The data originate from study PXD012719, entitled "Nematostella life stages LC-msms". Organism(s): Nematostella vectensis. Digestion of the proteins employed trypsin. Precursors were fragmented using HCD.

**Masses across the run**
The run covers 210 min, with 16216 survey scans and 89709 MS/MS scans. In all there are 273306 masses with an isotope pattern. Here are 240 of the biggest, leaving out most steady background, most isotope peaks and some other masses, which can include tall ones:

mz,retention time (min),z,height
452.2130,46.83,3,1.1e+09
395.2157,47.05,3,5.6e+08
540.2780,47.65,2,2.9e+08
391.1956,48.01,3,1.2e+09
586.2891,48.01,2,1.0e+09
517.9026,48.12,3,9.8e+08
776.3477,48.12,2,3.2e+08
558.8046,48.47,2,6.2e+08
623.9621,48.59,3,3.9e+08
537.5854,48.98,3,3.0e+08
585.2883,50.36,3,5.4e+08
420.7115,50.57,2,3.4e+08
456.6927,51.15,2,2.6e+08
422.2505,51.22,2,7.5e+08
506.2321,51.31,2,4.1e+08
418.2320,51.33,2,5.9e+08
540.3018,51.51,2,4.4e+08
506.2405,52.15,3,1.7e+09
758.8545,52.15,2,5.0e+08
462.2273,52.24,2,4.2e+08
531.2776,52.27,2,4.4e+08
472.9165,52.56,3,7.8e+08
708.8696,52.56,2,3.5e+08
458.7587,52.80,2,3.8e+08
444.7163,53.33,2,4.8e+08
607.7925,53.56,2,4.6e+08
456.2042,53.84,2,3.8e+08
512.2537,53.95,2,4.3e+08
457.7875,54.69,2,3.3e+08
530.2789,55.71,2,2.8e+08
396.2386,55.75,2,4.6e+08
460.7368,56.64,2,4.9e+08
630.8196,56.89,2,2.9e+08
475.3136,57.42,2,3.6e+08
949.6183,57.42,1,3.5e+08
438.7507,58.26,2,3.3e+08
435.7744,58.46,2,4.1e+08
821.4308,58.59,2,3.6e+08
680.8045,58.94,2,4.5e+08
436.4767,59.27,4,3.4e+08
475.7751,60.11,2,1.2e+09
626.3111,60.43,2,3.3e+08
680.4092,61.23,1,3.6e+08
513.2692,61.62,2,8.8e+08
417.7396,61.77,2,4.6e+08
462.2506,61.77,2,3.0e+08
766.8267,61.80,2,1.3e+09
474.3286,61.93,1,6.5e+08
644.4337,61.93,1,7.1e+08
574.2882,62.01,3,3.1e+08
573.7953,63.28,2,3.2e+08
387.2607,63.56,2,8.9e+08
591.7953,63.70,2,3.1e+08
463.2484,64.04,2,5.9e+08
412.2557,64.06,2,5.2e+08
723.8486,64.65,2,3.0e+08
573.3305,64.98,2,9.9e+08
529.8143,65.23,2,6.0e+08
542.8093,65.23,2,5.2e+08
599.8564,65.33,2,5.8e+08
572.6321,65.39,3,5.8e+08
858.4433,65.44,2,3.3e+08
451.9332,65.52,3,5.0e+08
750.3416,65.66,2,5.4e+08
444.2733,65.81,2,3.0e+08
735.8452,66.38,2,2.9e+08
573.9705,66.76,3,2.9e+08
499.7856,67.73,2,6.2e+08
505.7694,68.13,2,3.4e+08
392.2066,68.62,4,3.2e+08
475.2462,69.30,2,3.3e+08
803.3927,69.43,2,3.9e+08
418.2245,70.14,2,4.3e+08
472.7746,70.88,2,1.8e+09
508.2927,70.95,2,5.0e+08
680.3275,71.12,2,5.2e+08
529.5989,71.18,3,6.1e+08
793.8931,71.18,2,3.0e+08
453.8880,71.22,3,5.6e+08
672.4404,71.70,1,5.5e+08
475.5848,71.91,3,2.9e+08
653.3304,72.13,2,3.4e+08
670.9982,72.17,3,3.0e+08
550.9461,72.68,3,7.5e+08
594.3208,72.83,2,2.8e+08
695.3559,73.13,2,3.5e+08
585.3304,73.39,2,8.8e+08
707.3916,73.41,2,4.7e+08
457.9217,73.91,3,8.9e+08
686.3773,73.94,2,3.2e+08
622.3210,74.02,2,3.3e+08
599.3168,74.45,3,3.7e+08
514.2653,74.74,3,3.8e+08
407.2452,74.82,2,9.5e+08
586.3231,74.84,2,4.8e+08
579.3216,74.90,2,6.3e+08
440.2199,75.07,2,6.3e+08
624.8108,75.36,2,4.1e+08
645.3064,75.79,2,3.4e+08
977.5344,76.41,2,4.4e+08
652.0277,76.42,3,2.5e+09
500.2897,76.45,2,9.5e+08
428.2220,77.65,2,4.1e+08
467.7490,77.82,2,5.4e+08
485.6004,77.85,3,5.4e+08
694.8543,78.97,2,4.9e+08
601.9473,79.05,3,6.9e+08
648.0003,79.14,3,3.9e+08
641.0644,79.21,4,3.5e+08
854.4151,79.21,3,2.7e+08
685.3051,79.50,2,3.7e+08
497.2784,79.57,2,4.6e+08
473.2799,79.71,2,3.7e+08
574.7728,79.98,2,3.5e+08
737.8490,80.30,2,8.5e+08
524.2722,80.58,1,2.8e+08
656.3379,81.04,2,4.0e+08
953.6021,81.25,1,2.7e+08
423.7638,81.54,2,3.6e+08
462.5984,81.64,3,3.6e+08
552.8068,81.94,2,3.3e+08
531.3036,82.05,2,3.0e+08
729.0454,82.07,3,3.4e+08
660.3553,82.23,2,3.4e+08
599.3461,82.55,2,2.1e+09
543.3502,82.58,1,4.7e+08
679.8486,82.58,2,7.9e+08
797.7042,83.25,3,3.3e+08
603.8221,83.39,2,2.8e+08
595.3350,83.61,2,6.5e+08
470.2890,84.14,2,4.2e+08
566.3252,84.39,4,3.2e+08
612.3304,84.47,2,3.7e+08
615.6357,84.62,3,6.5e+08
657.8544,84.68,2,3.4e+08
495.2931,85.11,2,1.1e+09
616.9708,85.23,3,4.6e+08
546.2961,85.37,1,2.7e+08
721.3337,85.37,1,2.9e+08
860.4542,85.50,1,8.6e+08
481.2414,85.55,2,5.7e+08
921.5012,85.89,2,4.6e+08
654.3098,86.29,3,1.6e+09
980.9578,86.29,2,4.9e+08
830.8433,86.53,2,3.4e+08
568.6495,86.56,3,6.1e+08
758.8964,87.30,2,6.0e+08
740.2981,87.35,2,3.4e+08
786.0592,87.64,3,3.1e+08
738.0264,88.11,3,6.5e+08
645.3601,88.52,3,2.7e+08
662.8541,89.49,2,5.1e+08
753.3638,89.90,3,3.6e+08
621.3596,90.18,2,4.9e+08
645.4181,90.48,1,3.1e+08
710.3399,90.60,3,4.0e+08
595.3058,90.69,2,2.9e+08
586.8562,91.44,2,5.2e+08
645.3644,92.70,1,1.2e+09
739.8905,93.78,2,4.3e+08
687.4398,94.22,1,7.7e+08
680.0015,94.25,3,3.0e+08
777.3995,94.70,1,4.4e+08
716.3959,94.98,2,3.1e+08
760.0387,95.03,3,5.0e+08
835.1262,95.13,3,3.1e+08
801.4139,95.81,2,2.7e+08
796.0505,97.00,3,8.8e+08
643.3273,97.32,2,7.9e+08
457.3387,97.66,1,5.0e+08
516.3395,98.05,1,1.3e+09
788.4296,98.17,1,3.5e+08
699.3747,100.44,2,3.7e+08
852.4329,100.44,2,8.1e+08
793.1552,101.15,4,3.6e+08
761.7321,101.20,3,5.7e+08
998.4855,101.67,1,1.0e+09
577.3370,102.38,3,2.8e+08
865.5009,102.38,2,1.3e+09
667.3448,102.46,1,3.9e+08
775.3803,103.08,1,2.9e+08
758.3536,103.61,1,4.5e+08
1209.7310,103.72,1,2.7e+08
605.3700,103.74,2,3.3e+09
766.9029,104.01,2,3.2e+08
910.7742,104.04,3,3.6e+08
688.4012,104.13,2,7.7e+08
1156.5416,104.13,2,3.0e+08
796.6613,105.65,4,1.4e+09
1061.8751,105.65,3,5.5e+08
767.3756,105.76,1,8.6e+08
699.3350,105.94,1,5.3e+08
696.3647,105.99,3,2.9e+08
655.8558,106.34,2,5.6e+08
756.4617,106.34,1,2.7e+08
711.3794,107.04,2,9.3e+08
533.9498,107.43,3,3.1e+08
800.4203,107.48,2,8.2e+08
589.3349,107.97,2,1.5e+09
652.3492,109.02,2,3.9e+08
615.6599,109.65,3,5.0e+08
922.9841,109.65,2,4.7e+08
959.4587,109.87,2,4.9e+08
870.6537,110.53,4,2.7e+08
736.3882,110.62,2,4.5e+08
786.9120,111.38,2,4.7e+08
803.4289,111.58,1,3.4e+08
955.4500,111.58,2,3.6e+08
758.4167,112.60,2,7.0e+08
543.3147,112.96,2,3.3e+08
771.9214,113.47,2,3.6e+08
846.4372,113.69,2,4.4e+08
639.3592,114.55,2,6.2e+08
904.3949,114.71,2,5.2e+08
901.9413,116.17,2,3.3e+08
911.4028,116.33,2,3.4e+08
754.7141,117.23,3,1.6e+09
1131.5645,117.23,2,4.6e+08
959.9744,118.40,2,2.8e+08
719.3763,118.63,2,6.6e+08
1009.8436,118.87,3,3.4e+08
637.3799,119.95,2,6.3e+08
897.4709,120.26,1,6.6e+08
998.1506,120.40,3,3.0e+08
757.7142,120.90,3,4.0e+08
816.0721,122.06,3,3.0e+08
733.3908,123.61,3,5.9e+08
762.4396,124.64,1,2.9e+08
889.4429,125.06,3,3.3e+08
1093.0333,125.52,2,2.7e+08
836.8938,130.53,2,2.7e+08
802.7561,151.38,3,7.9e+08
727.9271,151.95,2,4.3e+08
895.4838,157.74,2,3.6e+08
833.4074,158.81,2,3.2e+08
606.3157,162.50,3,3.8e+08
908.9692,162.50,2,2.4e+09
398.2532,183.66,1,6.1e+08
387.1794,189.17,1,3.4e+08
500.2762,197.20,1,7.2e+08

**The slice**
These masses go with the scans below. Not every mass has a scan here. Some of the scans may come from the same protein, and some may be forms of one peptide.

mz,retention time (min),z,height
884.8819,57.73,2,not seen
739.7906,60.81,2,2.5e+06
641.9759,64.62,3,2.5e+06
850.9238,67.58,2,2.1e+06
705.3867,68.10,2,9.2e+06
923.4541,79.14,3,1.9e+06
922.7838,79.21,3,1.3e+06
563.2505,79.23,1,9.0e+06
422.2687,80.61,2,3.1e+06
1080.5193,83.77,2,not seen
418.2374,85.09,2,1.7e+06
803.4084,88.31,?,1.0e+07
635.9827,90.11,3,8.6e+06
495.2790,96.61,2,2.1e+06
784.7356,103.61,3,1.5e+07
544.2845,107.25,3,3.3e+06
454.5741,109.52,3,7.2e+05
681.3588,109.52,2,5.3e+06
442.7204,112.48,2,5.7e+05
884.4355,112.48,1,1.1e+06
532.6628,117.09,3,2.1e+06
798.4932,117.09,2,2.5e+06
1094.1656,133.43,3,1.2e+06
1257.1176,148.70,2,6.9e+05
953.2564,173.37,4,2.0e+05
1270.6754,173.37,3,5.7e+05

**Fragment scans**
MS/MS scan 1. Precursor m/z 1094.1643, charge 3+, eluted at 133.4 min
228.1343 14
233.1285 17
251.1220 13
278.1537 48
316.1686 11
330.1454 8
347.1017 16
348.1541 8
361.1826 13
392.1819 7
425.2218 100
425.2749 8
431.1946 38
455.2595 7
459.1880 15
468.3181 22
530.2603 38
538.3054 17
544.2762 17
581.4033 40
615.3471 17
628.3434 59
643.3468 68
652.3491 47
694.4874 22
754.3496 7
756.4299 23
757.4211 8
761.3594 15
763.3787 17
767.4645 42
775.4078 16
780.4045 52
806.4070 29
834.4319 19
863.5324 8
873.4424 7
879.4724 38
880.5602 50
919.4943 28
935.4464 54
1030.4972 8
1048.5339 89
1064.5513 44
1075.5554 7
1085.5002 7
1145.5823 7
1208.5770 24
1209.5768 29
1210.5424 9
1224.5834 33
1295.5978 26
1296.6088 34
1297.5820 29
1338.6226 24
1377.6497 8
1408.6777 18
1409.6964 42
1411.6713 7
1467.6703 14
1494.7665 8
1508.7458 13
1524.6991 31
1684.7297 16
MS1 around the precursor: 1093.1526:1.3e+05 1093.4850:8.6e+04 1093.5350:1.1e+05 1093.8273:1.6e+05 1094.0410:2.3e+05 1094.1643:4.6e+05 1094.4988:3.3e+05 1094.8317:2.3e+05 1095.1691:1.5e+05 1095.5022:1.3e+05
Best match: IPAFDVLYEPYSEAC(+57.02)GENC(+57.02)GQVQNIFMK with an M+1 precursor
Chance of being right: 0.99
Source protein: C2 domain-containing protein (NEMVEDRAFT_v1g50268, A7SHC0)
Peak identities: 228.1343 int(QV), 278.1537 y2, 330.1454 int(PYS-18), 347.1017 int(C(+57.02)GE), 348.1541 int(PYS), 425.2218 y3, 431.1946 int(PAFD), 455.2595 int(VQNI), 530.2603 int(PAFDV), 538.3054 y4, 544.2762 b5, 615.3471 a6, 643.3468 b6, 652.3491 y5, 756.4299 b7, 763.3787 y6-17, 780.4045 y6, 879.4724 y7, 919.4943 b8, 1048.5339 b9, 1064.5513 y9, 1145.5823 b10, 1224.5834 y10, 1338.6226 y11, 1377.6497 b12-18, 1467.6703 y12, 1684.7297 y14

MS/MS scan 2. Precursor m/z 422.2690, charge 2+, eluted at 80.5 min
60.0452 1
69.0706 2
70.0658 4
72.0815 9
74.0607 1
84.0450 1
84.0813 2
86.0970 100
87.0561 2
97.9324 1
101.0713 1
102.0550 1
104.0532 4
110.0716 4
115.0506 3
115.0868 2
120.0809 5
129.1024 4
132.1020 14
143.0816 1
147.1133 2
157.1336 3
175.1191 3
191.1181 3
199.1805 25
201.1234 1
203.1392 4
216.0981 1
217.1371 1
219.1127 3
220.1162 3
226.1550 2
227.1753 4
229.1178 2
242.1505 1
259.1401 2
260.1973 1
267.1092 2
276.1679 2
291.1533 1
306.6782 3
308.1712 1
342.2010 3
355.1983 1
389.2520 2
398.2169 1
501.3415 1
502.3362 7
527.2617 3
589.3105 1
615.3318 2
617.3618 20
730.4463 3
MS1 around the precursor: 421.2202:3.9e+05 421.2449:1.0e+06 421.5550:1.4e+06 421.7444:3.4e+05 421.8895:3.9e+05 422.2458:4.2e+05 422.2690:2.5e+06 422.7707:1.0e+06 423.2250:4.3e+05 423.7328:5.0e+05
Best match: IIDLLTR
Chance of being right: 0.90
Source protein: AIG1-type G domain-containing protein (NEMVEDRAFT_v1g208361, A7S8D1)
Peak identities: 74.0607 imm(T), 86.0970 imm(L/I), 175.1191 y1, 199.1805 a2, 201.1234 int(ID-28), 227.1753 b2, 229.1178 int(ID), 259.1401 y2-17, 276.1679 y2, 342.2010 b3, 389.2520 y3, 502.3362 y4, 617.3618 y5, 730.4463 y6

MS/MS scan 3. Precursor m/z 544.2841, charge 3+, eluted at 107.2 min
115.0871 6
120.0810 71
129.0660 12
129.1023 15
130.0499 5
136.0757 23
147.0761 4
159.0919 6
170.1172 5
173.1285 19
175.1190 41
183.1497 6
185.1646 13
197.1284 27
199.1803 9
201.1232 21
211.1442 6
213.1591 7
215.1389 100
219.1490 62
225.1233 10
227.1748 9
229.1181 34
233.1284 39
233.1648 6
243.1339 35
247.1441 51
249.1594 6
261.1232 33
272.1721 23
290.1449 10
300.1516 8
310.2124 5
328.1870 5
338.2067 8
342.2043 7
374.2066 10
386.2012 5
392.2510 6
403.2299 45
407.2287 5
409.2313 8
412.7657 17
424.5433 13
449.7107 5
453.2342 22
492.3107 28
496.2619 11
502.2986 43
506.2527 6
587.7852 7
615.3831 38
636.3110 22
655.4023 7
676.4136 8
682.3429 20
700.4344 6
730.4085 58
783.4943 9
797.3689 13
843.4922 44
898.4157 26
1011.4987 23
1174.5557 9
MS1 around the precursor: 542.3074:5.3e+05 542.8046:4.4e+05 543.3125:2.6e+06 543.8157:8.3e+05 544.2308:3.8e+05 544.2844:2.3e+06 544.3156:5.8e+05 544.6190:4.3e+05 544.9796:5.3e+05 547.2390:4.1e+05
Best match: VFLPYLTDWSHPR
Chance of being right: 0.99
Source protein: Tumor susceptibility gene 101 protein (NEMVEDRAFT_v1g244032, A7SAT5)
Peak identities: 120.0810 imm(F), 136.0757 imm(Y), 159.0919 imm(W), 175.1190 y1, 219.1490 a2, 247.1441 b2, 272.1721 y2, 374.2066 int(LPY), 409.2313 y3, 424.5433 y10^3+, 449.7107 y7^2+, 496.2619 y4, 506.2527 y8^2+, 587.7852 y9^2+, 636.3110 y10^2+, 682.3429 y5, 797.3689 y6, 898.4157 y7, 1011.4987 y8, 1174.5557 y9
Looks chimeric with: EIIDLVLDR, charge 2, m/z 543.31; its peaks: 243.1339 b2, 290.1449 y2, 403.2299 y3, 502.2986 y4, 615.3831 y5, 730.4085 y6, 843.4922 y7

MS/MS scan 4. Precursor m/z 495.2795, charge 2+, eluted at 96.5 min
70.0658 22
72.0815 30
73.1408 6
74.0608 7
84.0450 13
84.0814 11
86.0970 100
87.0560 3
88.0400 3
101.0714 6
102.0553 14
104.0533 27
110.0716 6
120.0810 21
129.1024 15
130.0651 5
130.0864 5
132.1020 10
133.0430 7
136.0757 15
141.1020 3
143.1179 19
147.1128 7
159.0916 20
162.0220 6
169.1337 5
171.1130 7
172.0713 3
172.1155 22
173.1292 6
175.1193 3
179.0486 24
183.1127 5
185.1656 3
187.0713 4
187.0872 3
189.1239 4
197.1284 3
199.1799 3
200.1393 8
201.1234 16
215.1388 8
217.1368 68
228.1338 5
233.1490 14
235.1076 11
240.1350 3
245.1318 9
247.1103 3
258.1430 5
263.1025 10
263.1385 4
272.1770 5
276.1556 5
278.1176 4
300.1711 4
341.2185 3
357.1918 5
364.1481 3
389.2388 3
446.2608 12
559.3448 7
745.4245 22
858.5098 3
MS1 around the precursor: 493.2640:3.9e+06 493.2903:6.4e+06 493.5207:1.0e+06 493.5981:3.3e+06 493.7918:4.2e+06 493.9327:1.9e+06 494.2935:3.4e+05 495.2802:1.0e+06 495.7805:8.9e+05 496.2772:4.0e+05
Best match: MIWLGLEK
Chance of being right: 0.99
Source protein: C2 domain-containing protein (NEMVEDRAFT_v1g50268, A7SHC0)
Peak identities: 84.0450 imm(E-18), 84.0814 imm(K-17), 86.0970 imm(L/I), 102.0553 imm(E), 104.0533 imm(M), 129.1024 y1-18, 130.0864 y1-17, 143.1179 int(LG-28), 147.1128 y1, 159.0916 imm(W), 171.1130 int(LG), 217.1368 a2, 245.1318 b2, 258.1430 y2-18, 272.1770 int(IW-28), 276.1556 y2, 300.1711 int(IW), 357.1918 int(WLG), 389.2388 y3, 446.2608 y4, 559.3448 y5, 745.4245 y6, 858.5098 y7

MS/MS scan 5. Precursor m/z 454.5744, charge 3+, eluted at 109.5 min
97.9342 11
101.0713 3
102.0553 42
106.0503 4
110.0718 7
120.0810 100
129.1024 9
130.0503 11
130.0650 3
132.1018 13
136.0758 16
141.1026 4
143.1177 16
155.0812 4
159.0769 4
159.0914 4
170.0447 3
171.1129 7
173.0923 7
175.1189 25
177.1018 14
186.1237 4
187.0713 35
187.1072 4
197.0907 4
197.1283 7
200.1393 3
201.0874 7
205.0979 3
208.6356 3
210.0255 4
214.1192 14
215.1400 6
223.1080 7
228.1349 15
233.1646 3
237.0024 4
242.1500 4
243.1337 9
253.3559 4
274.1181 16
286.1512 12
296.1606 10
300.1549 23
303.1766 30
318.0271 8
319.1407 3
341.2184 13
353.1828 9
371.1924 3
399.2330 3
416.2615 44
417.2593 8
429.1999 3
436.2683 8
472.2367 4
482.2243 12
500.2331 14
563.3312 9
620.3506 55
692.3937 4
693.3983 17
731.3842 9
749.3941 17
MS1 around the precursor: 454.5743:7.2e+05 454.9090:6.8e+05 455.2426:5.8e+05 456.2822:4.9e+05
Best match: EALGEIEGFLQR
Chance of being right: 0.99
Source protein: C2 domain-containing protein (NEMVEDRAFT_v1g50268, A7SHC0)
Peak identities: 101.0713 imm(Q), 102.0553 a1, 120.0810 imm(F), 143.1177 int(LG-28), 159.0769 int(GE-28), 171.1129 int(LG), 173.0923 a2, 175.1189 y1, 177.1018 int(GF-28), 187.0713 int(GE), 201.0874 b2, 205.0979 int(GF), 208.6356 y3^2+, 215.1400 int(EI-28), 242.1500 int(LQ), 243.1337 int(EI), 286.1512 y2-17, 296.1606 b3-18, 300.1549 int(LGE), 303.1766 y2, 353.1828 b4-18, 371.1924 b4, 399.2330 y3-17, 416.2615 y3, 429.1999 int(GEIE), 472.2367 a5, 482.2243 b5-18, 500.2331 b5, 563.3312 y4, 620.3506 y5, 731.3842 y6-18, 749.3941 y6

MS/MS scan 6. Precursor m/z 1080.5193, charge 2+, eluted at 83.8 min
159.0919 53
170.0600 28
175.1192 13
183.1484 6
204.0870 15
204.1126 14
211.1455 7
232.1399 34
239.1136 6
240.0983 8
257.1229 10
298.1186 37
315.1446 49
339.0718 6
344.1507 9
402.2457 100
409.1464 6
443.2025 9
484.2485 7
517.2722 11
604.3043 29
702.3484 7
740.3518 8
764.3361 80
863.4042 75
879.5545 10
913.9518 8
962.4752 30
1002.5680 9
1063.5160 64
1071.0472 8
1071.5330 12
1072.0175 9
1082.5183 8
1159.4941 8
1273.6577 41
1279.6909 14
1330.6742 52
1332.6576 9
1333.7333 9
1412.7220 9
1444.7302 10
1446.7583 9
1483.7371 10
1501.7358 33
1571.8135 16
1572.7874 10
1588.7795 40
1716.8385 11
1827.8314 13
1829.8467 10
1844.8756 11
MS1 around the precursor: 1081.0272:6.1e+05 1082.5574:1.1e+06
Best match: WQQQSGNGPITVVC(+57.02)SDGIGR with an M+1 precursor
Chance of being right: 0.99
Source protein: Protein-tyrosine-phosphatase (NEMVEDRAFT_v1g246683, A7SQ18)
Peak identities: 159.0919 imm(W), 175.1192 y1, 183.1484 int(PI-28), 211.1455 int(PI), 232.1399 y2, 257.1229 int(QQ), 298.1186 b2-17, 315.1446 b2, 402.2457 y4, 443.2025 b3, 517.2722 y5, 604.3043 y6, 764.3361 y7, 863.4042 y8, 913.9518 y18-18^2+, 962.4752 y9, 1063.5160 y10, 1273.6577 y12, 1330.6742 y13, 1444.7302 y14, 1483.7371 y15-18, 1501.7358 y15, 1588.7795 y16, 1716.8385 y17, 1844.8756 y18

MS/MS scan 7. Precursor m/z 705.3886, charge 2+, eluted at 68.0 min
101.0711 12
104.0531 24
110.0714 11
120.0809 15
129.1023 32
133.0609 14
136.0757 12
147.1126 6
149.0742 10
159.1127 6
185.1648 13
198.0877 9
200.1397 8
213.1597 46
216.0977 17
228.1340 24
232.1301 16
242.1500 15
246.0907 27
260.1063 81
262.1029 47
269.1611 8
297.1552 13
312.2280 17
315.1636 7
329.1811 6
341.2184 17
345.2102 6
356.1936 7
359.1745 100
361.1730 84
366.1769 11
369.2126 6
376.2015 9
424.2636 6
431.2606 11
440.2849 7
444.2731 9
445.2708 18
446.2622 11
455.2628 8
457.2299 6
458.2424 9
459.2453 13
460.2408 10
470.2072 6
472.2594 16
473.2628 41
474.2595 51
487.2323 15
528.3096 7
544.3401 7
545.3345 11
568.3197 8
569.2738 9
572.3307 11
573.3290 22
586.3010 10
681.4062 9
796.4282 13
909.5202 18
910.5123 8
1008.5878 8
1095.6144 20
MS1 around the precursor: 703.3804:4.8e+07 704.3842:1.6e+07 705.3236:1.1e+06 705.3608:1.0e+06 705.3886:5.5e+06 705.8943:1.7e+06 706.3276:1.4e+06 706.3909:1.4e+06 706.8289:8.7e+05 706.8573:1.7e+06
Best match: GASVSVIDLHGVGAK
Chance of being right: 0.99
Source protein: (3R)-3-hydroxyacyl-CoA dehydrogenase (NEMVEDRAFT_v1g241360, A7RXH2)
Peak identities: 101.0711 a2, 110.0714 imm(H), 129.1023 y1-18, 147.1126 y1, 198.0877 b3-18, 200.1397 y2-18, 216.0977 b3, 297.1552 b4-18, 315.1636 b4, 431.2606 y5, 446.2622 y9-18^2+, 455.2628 y9^2+, 568.3197 y6, 681.4062 y7, 796.4282 y8, 909.5202 y9, 1008.5878 y10, 1095.6144 y11

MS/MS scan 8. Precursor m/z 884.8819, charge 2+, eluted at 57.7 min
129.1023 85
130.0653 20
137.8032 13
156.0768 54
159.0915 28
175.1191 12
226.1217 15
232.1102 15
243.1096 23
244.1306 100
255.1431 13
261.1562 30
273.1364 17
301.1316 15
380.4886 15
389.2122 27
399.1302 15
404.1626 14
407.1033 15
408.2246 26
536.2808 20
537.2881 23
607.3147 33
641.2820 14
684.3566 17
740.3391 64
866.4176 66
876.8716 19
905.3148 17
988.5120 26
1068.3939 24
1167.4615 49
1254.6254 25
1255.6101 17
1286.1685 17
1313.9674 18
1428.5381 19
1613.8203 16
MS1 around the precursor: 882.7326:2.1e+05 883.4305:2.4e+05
Best match: WNDKNMDEEAQFNK
Chance of being right: 0.90
Source protein: Uncharacterized protein (NEMVEDRAFT_v1g105041, A7S559)
Peak identities: 129.1023 y1-18, 159.0915 imm(W), 244.1306 y2-17, 261.1562 y2, 273.1364 a2, 301.1316 b2, 399.1302 b3-17, 408.2246 y3, 536.2808 y4, 607.3147 y5

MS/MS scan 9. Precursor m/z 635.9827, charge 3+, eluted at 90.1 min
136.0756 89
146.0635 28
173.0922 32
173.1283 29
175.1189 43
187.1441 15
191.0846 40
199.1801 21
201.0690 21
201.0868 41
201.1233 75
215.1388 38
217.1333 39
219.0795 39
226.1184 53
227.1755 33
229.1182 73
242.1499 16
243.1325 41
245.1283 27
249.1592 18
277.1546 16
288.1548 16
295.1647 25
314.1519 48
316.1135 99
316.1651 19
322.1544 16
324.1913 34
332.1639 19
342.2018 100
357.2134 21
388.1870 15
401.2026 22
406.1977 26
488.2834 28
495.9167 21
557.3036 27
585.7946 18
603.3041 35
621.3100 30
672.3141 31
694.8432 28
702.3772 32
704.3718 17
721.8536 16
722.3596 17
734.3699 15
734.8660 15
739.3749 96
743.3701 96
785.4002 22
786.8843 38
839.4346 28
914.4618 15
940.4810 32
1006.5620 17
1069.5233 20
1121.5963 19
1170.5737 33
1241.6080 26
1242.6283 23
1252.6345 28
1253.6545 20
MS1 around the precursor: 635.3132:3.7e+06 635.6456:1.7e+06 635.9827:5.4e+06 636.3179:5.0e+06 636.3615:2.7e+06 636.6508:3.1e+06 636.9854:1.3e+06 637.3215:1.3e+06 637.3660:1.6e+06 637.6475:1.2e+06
Best match: AEDIPQMDSGFIEGIKR
Chance of being right: 0.90
Source protein: C2 domain-containing protein (NEMVEDRAFT_v1g50268, A7SHC0)
Peak identities: 173.0922 a2, 175.1189 y1, 201.0868 b2, 316.1135 b3, 739.3749 y13^2+, 1006.5620 y9, 1121.5963 y10, 1252.6345 y11

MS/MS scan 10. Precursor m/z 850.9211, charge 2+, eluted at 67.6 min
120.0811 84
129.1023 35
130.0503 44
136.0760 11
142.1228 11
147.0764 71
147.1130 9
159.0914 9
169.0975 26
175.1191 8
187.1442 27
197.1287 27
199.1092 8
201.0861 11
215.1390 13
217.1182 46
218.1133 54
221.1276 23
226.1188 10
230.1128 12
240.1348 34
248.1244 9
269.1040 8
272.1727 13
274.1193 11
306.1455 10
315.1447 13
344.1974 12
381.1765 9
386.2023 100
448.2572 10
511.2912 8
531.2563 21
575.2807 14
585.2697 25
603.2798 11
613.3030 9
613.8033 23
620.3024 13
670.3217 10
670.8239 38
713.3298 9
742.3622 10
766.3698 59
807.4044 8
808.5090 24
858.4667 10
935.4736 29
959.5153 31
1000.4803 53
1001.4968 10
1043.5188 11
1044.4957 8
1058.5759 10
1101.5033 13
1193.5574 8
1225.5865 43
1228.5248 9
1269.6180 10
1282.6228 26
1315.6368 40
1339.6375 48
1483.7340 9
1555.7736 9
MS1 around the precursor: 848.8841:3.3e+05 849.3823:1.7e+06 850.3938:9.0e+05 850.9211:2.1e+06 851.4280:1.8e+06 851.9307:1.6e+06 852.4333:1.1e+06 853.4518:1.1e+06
Best match: LTFGGPQPHPGPEPAAQ
Chance of being right: 0.99
Source protein: AIG1-type G domain-containing protein (NEMVEDRAFT_v1g208361, A7S8D1)
Peak identities: 120.0811 imm(F), 130.0503 y1-17, 147.0764 y1, 169.0975 int(PA), 187.1442 a2, 197.1287 b2-18, 201.0861 y2-17, 215.1390 b2, 218.1133 y2, 226.1188 int(PQ), 240.1348 int(PAA), 306.1455 int(TFG), 344.1974 b3-18, 381.1765 int(PGPE), 386.2023 y4, 613.3030 y12^2+, 670.3217 y14^2+, 742.3622 b15^2+, 766.3698 y8, 935.4736 b9, 1000.4803 y10, 1225.5865 y12, 1282.6228 y13, 1315.6368 b13, 1339.6375 y14, 1483.7340 b15

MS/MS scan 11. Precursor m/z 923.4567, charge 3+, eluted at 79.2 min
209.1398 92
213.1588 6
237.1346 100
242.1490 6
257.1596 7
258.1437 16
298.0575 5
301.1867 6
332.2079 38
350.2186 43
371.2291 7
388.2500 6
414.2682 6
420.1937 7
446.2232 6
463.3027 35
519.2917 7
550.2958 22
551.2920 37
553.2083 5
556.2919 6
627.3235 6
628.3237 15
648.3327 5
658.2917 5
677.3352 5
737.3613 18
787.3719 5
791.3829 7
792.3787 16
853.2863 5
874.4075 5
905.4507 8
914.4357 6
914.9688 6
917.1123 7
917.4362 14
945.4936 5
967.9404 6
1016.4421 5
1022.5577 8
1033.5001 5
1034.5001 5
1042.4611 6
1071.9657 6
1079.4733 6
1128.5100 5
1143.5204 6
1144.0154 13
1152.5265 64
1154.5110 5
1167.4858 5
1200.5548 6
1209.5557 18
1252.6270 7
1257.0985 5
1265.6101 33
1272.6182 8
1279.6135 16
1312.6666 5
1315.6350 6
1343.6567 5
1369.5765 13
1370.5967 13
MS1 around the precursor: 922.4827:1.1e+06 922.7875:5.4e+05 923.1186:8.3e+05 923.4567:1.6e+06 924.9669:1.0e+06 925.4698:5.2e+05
Best match: HVILPGSEHDDDAKDDVFKEMLQK with an M+2 precursor
Chance of being right: 0.90
Source protein: dCMP deaminase (NEMVEDRAFT_v1g198805, A7RLD8)
Peak identities: 209.1398 a2, 213.1588 int(VI), 237.1346 b2, 242.1490 int(LQ), 257.1596 y2-18, 258.1437 y2-17, 332.2079 b3-18, 350.2186 b3, 371.2291 y3-17, 388.2500 y3, 463.3027 b4, 519.2917 y4, 648.3327 y5, 658.2917 b12^2+, 917.1123 p-17^3+, 1022.5577 y8, 1143.5204 y20-18^2+, 1144.0154 y20-17^2+, 1152.5265 y20^2+, 1200.5548 b11, 1252.6270 y10, 1257.0985 y22-17^2+, 1265.6101 y22^2+

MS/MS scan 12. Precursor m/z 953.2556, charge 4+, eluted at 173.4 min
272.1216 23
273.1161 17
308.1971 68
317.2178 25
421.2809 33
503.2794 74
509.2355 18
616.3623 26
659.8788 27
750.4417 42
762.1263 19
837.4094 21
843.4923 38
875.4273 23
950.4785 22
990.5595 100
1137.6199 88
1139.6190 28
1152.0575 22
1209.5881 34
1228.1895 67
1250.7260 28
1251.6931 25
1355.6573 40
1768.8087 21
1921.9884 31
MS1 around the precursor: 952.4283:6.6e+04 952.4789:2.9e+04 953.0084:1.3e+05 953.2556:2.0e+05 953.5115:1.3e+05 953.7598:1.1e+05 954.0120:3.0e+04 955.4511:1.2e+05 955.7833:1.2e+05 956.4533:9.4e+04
Best match: SEPGPANIANASVFPPILISEPTQ(+0.98)QLFFNLLGEGLK
Chance of being right: 0.40
Lower-ranked matches: SEPGPANIANASVFPPILISEPTQQ(+0.98)LFFNLLGEGLK, 0.40
Source protein: AIG1-type G domain-containing protein (NEMVEDRAFT_v1g208361, A7S8D1)
Peak identities under the best match: 308.1971 int(PPI), 317.2178 y3, 421.2809 int(PPIL), 503.2794 y5, 616.3623 y6, 837.4094 b9, 843.4923 y8, 990.5595 y9, 1137.6199 y10, 1355.6573 b14, 1921.9884 y17

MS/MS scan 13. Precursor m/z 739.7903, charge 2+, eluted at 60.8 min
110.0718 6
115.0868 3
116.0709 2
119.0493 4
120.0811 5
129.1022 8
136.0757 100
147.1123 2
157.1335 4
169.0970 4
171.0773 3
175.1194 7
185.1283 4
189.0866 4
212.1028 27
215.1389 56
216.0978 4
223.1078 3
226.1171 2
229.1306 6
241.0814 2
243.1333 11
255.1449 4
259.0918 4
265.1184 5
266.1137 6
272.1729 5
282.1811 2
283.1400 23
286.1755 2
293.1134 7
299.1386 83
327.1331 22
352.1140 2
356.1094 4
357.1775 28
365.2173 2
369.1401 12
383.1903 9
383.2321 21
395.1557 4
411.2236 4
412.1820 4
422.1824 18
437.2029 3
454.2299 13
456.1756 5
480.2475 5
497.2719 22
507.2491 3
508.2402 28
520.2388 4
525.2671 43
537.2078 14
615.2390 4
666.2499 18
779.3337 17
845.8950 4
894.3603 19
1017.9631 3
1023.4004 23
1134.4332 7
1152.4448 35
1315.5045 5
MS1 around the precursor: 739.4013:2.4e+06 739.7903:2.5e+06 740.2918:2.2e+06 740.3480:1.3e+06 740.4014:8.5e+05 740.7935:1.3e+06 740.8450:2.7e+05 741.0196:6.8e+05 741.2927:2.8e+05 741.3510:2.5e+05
Best match: YYEEDLEDSC(+57.02)R
Chance of being right: 0.99
Source protein: AIG1-type G domain-containing protein (NEMVEDRAFT_v1g208361, A7S8D1)
Peak identities: 136.0757 imm(Y), 175.1194 y1, 215.1389 int(LE-28), 241.0814 int(EE-18), 243.1333 int(LE), 259.0918 int(EE), 265.1184 int(YE-28), 293.1134 int(YE), 299.1386 a2, 327.1331 b2, 422.1824 y3, 456.1756 b3, 537.2078 y4, 666.2499 y5, 779.3337 y6, 894.3603 y7, 1023.4004 y8, 1134.4332 y9-18, 1152.4448 y9, 1315.5045 y10

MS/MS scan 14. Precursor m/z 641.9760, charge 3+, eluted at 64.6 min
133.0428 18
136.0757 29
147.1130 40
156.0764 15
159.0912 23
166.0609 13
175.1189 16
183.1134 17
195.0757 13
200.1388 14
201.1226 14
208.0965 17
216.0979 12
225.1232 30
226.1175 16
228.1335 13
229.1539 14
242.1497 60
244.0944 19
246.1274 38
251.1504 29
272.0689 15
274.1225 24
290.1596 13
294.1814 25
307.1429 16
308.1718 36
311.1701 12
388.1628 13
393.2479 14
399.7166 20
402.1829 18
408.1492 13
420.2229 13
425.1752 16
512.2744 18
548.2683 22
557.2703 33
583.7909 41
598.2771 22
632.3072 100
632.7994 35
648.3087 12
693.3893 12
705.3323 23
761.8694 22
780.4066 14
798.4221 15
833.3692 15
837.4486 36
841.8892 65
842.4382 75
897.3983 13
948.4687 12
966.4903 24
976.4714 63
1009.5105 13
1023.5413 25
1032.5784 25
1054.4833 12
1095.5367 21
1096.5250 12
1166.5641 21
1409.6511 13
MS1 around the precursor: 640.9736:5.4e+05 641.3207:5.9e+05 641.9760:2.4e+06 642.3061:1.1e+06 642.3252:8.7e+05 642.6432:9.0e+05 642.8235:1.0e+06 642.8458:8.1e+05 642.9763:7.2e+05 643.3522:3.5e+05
Best match: LQC(+57.02)LNEAEEGSGKDVFK
Chance of being right: 0.99
Source protein: PITH domain-containing protein (NEMVEDRAFT_v1g172171, A7SMN4)
Peak identities: 133.0428 imm(C(cam)), 147.1130 y1, 225.1232 b2-17, 242.1497 b2, 246.1274 y4-17^2+, 294.1814 y2, 388.1628 int(C(+57.02)LN), 393.2479 y3, 402.1829 b3, 548.2683 y10^2+, 583.7909 y11^2+, 648.3087 y12^2+, 693.3893 y6, 705.3323 y13^2+, 761.8694 y14^2+, 833.3692 y15-17^2+, 837.4486 y8, 841.8892 y15^2+, 897.3983 y16-17^2+, 948.4687 y9-18, 966.4903 y9, 1095.5367 y10, 1166.5641 y11, 1409.6511 y13

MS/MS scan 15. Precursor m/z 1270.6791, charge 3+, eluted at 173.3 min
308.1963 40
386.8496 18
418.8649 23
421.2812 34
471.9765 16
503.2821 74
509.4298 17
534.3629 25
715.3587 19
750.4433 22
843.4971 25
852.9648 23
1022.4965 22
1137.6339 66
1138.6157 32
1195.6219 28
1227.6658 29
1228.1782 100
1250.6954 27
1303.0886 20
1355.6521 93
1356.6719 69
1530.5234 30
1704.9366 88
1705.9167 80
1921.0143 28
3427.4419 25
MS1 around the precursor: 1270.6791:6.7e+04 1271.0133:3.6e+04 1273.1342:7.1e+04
Best match: SEPGPANIANASVFPPILISEPTQQLFFNLLGEGLK with an M+1 precursor
Chance of being right: 0.60
Source protein: AIG1-type G domain-containing protein (NEMVEDRAFT_v1g208361, A7S8D1), if the peptide is right
Peak identities: 308.1963 int(PPI), 421.2812 int(PPIL), 503.2821 y5, 534.3629 int(PPILI), 843.4971 y8, 852.9648 y15^2+, 1022.4965 b11, 1137.6339 y10, 1227.6658 y22^2+, 1228.1782 y22^2+ M+1, 1250.6954 y11, 1355.6521 b14, 1704.9366 y15, 1921.0143 y17

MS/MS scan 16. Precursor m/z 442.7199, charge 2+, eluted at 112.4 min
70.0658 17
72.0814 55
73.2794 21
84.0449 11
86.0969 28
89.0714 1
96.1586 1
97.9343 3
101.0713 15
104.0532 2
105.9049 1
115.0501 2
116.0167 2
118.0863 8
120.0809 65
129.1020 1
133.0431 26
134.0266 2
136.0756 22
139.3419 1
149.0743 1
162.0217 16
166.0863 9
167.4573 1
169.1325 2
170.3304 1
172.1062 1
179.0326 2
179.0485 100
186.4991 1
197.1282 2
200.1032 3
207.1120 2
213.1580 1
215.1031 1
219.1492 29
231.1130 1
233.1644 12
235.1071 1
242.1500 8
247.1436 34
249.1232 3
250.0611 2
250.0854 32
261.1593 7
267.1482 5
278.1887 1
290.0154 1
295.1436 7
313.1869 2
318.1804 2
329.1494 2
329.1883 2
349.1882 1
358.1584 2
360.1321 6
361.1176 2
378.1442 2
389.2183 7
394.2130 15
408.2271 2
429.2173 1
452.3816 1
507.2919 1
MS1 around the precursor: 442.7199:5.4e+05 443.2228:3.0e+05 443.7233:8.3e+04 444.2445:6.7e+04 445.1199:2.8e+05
Best match: VFFLQAC(+57.02)
Chance of being right: 0.90
Source protein: Uncharacterized protein (NEMVEDRAFT_v1g100451, A7S119)
Peak identities: 72.0814 imm(V), 84.0449 imm(Q-17), 86.0969 imm(L/I), 101.0713 imm(Q), 120.0809 imm(F), 133.0431 imm(C(cam)), 172.1062 int(QA-28), 179.0485 y1, 200.1032 int(QA), 219.1492 a2, 233.1644 int(FL-28), 242.1500 int(LQ), 247.1436 b2, 250.0854 y2, 261.1593 int(FL), 267.1482 int(FF-28), 295.1436 int(FF), 313.1869 int(LQA), 360.1321 y3-18, 361.1176 y3-17, 378.1442 y3, 389.2183 int(FLQ), 394.2130 b3, 408.2271 int(FFL), 507.2919 b4

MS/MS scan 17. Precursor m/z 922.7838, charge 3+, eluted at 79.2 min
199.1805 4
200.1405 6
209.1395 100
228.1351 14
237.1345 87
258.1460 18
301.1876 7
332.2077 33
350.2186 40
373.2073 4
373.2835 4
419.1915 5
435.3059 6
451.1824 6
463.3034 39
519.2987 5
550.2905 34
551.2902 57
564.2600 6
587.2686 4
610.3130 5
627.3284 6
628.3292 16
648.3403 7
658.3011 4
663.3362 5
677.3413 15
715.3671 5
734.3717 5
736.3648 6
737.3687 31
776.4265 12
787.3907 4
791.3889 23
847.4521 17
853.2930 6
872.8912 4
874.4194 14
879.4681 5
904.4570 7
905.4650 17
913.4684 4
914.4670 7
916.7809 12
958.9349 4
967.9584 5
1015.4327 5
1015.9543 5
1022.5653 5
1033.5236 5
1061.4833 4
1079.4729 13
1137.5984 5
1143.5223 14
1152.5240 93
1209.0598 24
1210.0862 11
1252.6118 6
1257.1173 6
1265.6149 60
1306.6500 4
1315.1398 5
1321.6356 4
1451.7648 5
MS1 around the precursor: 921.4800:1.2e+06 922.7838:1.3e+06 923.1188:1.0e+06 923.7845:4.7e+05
Best match: HVILPGSEHDDDAKDDVFKEMLQK
Chance of being right: 0.90
Source protein: dCMP deaminase (NEMVEDRAFT_v1g198805, A7RLD8)
Peak identities: 200.1405 int(AK), 209.1395 a2, 237.1345 b2, 258.1460 y2-17, 332.2077 b3-18, 350.2186 b3, 435.3059 a4, 463.3034 b4, 519.2987 y4, 648.3403 y5, 658.3011 b12^2+, 776.4265 y6, 872.8912 b16^2+, 916.7809 p-18^3+, 958.9349 y16-17^2+, 1022.5653 y8, 1137.5984 y9, 1143.5223 y20-18^2+, 1152.5240 y20^2+, 1209.0598 y21^2+, 1252.6118 y10, 1257.1173 y22-17^2+, 1265.6149 y22^2+, 1306.6500 y23-17^2+, 1315.1398 y23^2+, 1451.7648 y12

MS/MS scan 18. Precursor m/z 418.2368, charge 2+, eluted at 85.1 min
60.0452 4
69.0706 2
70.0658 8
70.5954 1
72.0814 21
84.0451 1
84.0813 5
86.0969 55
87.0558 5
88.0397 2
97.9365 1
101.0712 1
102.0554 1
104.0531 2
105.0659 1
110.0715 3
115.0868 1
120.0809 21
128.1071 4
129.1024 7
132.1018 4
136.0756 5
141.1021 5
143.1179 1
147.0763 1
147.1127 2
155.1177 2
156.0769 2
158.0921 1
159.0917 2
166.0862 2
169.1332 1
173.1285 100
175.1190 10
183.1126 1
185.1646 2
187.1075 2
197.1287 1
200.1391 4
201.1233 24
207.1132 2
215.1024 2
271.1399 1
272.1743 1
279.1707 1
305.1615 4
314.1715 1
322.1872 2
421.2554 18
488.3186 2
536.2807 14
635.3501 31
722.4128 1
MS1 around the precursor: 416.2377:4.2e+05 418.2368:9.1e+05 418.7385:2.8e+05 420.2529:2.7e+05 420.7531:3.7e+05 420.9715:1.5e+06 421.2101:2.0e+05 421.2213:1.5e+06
Best match: SIVDVFR
Chance of being right: 0.99
Source protein: Uncharacterized protein (NEMVEDRAFT_v1g100451, A7S119)
Peak identities: 60.0452 a1, 72.0814 imm(V), 86.0969 imm(L/I), 88.0397 imm(D), 120.0809 imm(F), 158.0921 y1-17, 173.1285 a2, 175.1190 y1, 183.1126 b2-18, 187.1075 int(VD-28), 201.1233 b2, 215.1024 int(VD), 305.1615 y2-17, 314.1715 int(VDV), 322.1872 y2, 421.2554 y3, 536.2807 y4, 635.3501 y5

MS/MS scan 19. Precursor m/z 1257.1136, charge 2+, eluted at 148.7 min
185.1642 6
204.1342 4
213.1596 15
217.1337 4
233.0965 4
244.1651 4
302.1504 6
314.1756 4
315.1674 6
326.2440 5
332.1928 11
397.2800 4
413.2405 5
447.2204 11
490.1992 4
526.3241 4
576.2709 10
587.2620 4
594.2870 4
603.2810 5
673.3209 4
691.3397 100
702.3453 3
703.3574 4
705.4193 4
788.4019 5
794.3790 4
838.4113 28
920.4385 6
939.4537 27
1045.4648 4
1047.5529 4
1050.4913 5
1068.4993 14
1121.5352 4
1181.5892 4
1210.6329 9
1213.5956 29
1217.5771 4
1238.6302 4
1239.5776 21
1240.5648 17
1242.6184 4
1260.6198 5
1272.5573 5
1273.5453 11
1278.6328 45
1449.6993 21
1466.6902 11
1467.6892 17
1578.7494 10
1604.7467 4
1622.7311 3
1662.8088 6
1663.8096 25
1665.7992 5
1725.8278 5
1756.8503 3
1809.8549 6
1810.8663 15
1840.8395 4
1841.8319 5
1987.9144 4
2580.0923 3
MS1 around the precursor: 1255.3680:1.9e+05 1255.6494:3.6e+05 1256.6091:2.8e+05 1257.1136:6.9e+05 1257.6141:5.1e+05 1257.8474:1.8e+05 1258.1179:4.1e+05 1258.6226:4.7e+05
Best match: LVLAEFDFEGNPLETFPFDQGK
Chance of being right: 0.99
Source protein: Sulfide:quinone oxidoreductase, mitochondrial (NEMVEDRAFT_v1g157740, A7REX4)
Peak identities: 185.1642 a2, 204.1342 y2, 213.1596 b2, 315.1674 y3-17, 326.2440 b3, 332.1928 y3, 397.2800 b4, 413.2405 int(VLAE), 447.2204 y4, 526.3241 b5, 576.2709 y5-18, 594.2870 y5, 691.3397 y6, 838.4113 y7, 939.4537 y8, 1050.4913 y9-18, 1068.4993 y9, 1181.5892 y10, 1217.5771 b11-18, 1260.6198 y11-18, 1278.6328 y11, 1449.6993 y13, 1578.7494 y14, 1725.8278 y15, 1840.8395 y16, 1841.8319 y16 M+1, 1987.9144 y17

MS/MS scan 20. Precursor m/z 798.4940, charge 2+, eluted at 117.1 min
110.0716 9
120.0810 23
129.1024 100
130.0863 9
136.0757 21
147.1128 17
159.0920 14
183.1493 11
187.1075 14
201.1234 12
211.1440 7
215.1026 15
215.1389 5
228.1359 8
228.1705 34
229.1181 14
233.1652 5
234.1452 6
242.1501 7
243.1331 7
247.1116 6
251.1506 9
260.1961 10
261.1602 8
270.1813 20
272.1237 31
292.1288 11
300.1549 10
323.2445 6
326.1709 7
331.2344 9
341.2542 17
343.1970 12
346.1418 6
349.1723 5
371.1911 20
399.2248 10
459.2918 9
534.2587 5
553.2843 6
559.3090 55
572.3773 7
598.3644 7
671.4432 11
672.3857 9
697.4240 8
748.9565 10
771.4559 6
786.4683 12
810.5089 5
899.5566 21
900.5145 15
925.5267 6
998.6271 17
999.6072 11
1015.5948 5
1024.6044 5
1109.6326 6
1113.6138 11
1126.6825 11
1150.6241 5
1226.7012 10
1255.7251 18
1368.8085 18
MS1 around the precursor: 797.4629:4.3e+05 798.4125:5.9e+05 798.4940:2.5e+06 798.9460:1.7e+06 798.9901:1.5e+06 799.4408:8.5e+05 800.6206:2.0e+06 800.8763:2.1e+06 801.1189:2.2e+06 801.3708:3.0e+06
Best match: VKIEQVIDVLQAIK
Chance of being right: 0.99
Source protein: Protein-tyrosine-phosphatase (NEMVEDRAFT_v1g246683, A7SQ18)
Peak identities: 129.1024 y1-18, 130.0863 y1-17, 147.1128 y1, 211.1440 b2-17, 228.1705 b2, 260.1961 y2, 323.2445 b3-18, 331.2344 y3, 341.2542 b3, 371.1911 int(IEQ), 459.2918 y4, 572.3773 y5, 671.4432 y6, 697.4240 b6, 748.9565 y13^2+, 786.4683 y7, 810.5089 b7, 899.5566 y8, 925.5267 b8, 998.6271 y9, 1024.6044 b9, 1126.6825 y10, 1255.7251 y11, 1368.8085 y12

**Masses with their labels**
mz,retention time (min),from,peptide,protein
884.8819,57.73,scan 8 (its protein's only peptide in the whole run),WNDKNMDEEAQFNK,Uncharacterized protein (A7S559) (rests on one peptide)
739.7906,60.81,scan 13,YYEEDLEDSC(+57.02)R,AIG1-type G domain-containing protein (A7S8D1)
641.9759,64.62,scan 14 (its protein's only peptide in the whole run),LQC(+57.02)LNEAEEGSGKDVFK,PITH domain-containing protein (A7SMN4) (rests on one peptide)
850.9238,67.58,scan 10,LTFGGPQPHPGPEPAAQ,AIG1-type G domain-containing protein (A7S8D1)
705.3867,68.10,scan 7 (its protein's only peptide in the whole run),GASVSVIDLHGVGAK,(3R)-3-hydroxyacyl-CoA dehydrogenase (A7RXH2) (rests on one peptide)
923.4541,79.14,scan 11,HVILPGSEHDDDAKDDVFKEMLQK with an M+2 precursor,dCMP deaminase (A7RLD8)
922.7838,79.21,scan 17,HVILPGSEHDDDAKDDVFKEMLQK,dCMP deaminase (A7RLD8)
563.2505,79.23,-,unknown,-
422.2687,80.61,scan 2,IIDLLTR,AIG1-type G domain-containing protein (A7S8D1)
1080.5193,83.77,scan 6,WQQQSGNGPITVVC(+57.02)SDGIGR with an M+1 precursor,Protein-tyrosine-phosphatase (A7SQ18)
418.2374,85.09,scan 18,SIVDVFR,Uncharacterized protein (A7S119)
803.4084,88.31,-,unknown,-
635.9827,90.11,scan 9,AEDIPQMDSGFIEGIKR,C2 domain-containing protein (A7SHC0)
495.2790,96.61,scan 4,MIWLGLEK,C2 domain-containing protein (A7SHC0)
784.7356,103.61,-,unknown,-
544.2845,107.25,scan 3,VFLPYLTDWSHPR,Tumor susceptibility gene 101 protein (A7SAT5)
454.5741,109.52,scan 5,EALGEIEGFLQR,C2 domain-containing protein (A7SHC0)
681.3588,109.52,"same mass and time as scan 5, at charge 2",EALGEIEGFLQR,C2 domain-containing protein (A7SHC0)
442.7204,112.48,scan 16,VFFLQAC(+57.02),Uncharacterized protein (A7S119)
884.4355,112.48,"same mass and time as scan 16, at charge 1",VFFLQAC(+57.02),Uncharacterized protein (A7S119)
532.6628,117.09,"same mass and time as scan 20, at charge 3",VKIEQVIDVLQAIK,Protein-tyrosine-phosphatase (A7SQ18)
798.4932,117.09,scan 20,VKIEQVIDVLQAIK,Protein-tyrosine-phosphatase (A7SQ18)
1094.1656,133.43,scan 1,IPAFDVLYEPYSEAC(+57.02)GENC(+57.02)GQVQNIFMK with an M+1 precursor,C2 domain-containing protein (A7SHC0)
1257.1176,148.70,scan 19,LVLAEFDFEGNPLETFPFDQGK,"Sulfide:quinone oxidoreductase, mitochondrial (A7REX4)"
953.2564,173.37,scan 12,SEPGPANIANASVFPPILISEPTQ(+0.98)QLFFNLLGEGLK (uncertain),AIG1-type G domain-containing protein (A7S8D1)
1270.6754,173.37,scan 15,SEPGPANIANASVFPPILISEPTQQLFFNLLGEGLK with an M+1 precursor (uncertain),"AIG1-type G domain-containing protein (A7S8D1), if the peptide is right"

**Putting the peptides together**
- Scans 1, 4, 5 and 9: 4 peptides of C2 domain-containing protein (NEMVEDRAFT_v1g50268, A7SHC0). These scans cover residues 184-200, 552-563, 594-621 and 643-650 of its 1189 residues.
- Scans 2, 10, 12 and 13: 4 peptides of AIG1-type G domain-containing protein (NEMVEDRAFT_v1g208361, A7S8D1). These scans cover residues 5-22, 234-250 and 270-305 of its 342 residues. Scan 15 may belong here too.
- Scans 6 and 20: 2 peptides of Protein-tyrosine-phosphatase (NEMVEDRAFT_v1g246683, A7SQ18). These scans cover residues 230-249 and 263-276 of its 313 residues.
- Scans 16 and 18: 2 peptides of Uncharacterized protein (NEMVEDRAFT_v1g100451, A7S119). These scans cover residues 115-121 and 176-182 of its 229 residues.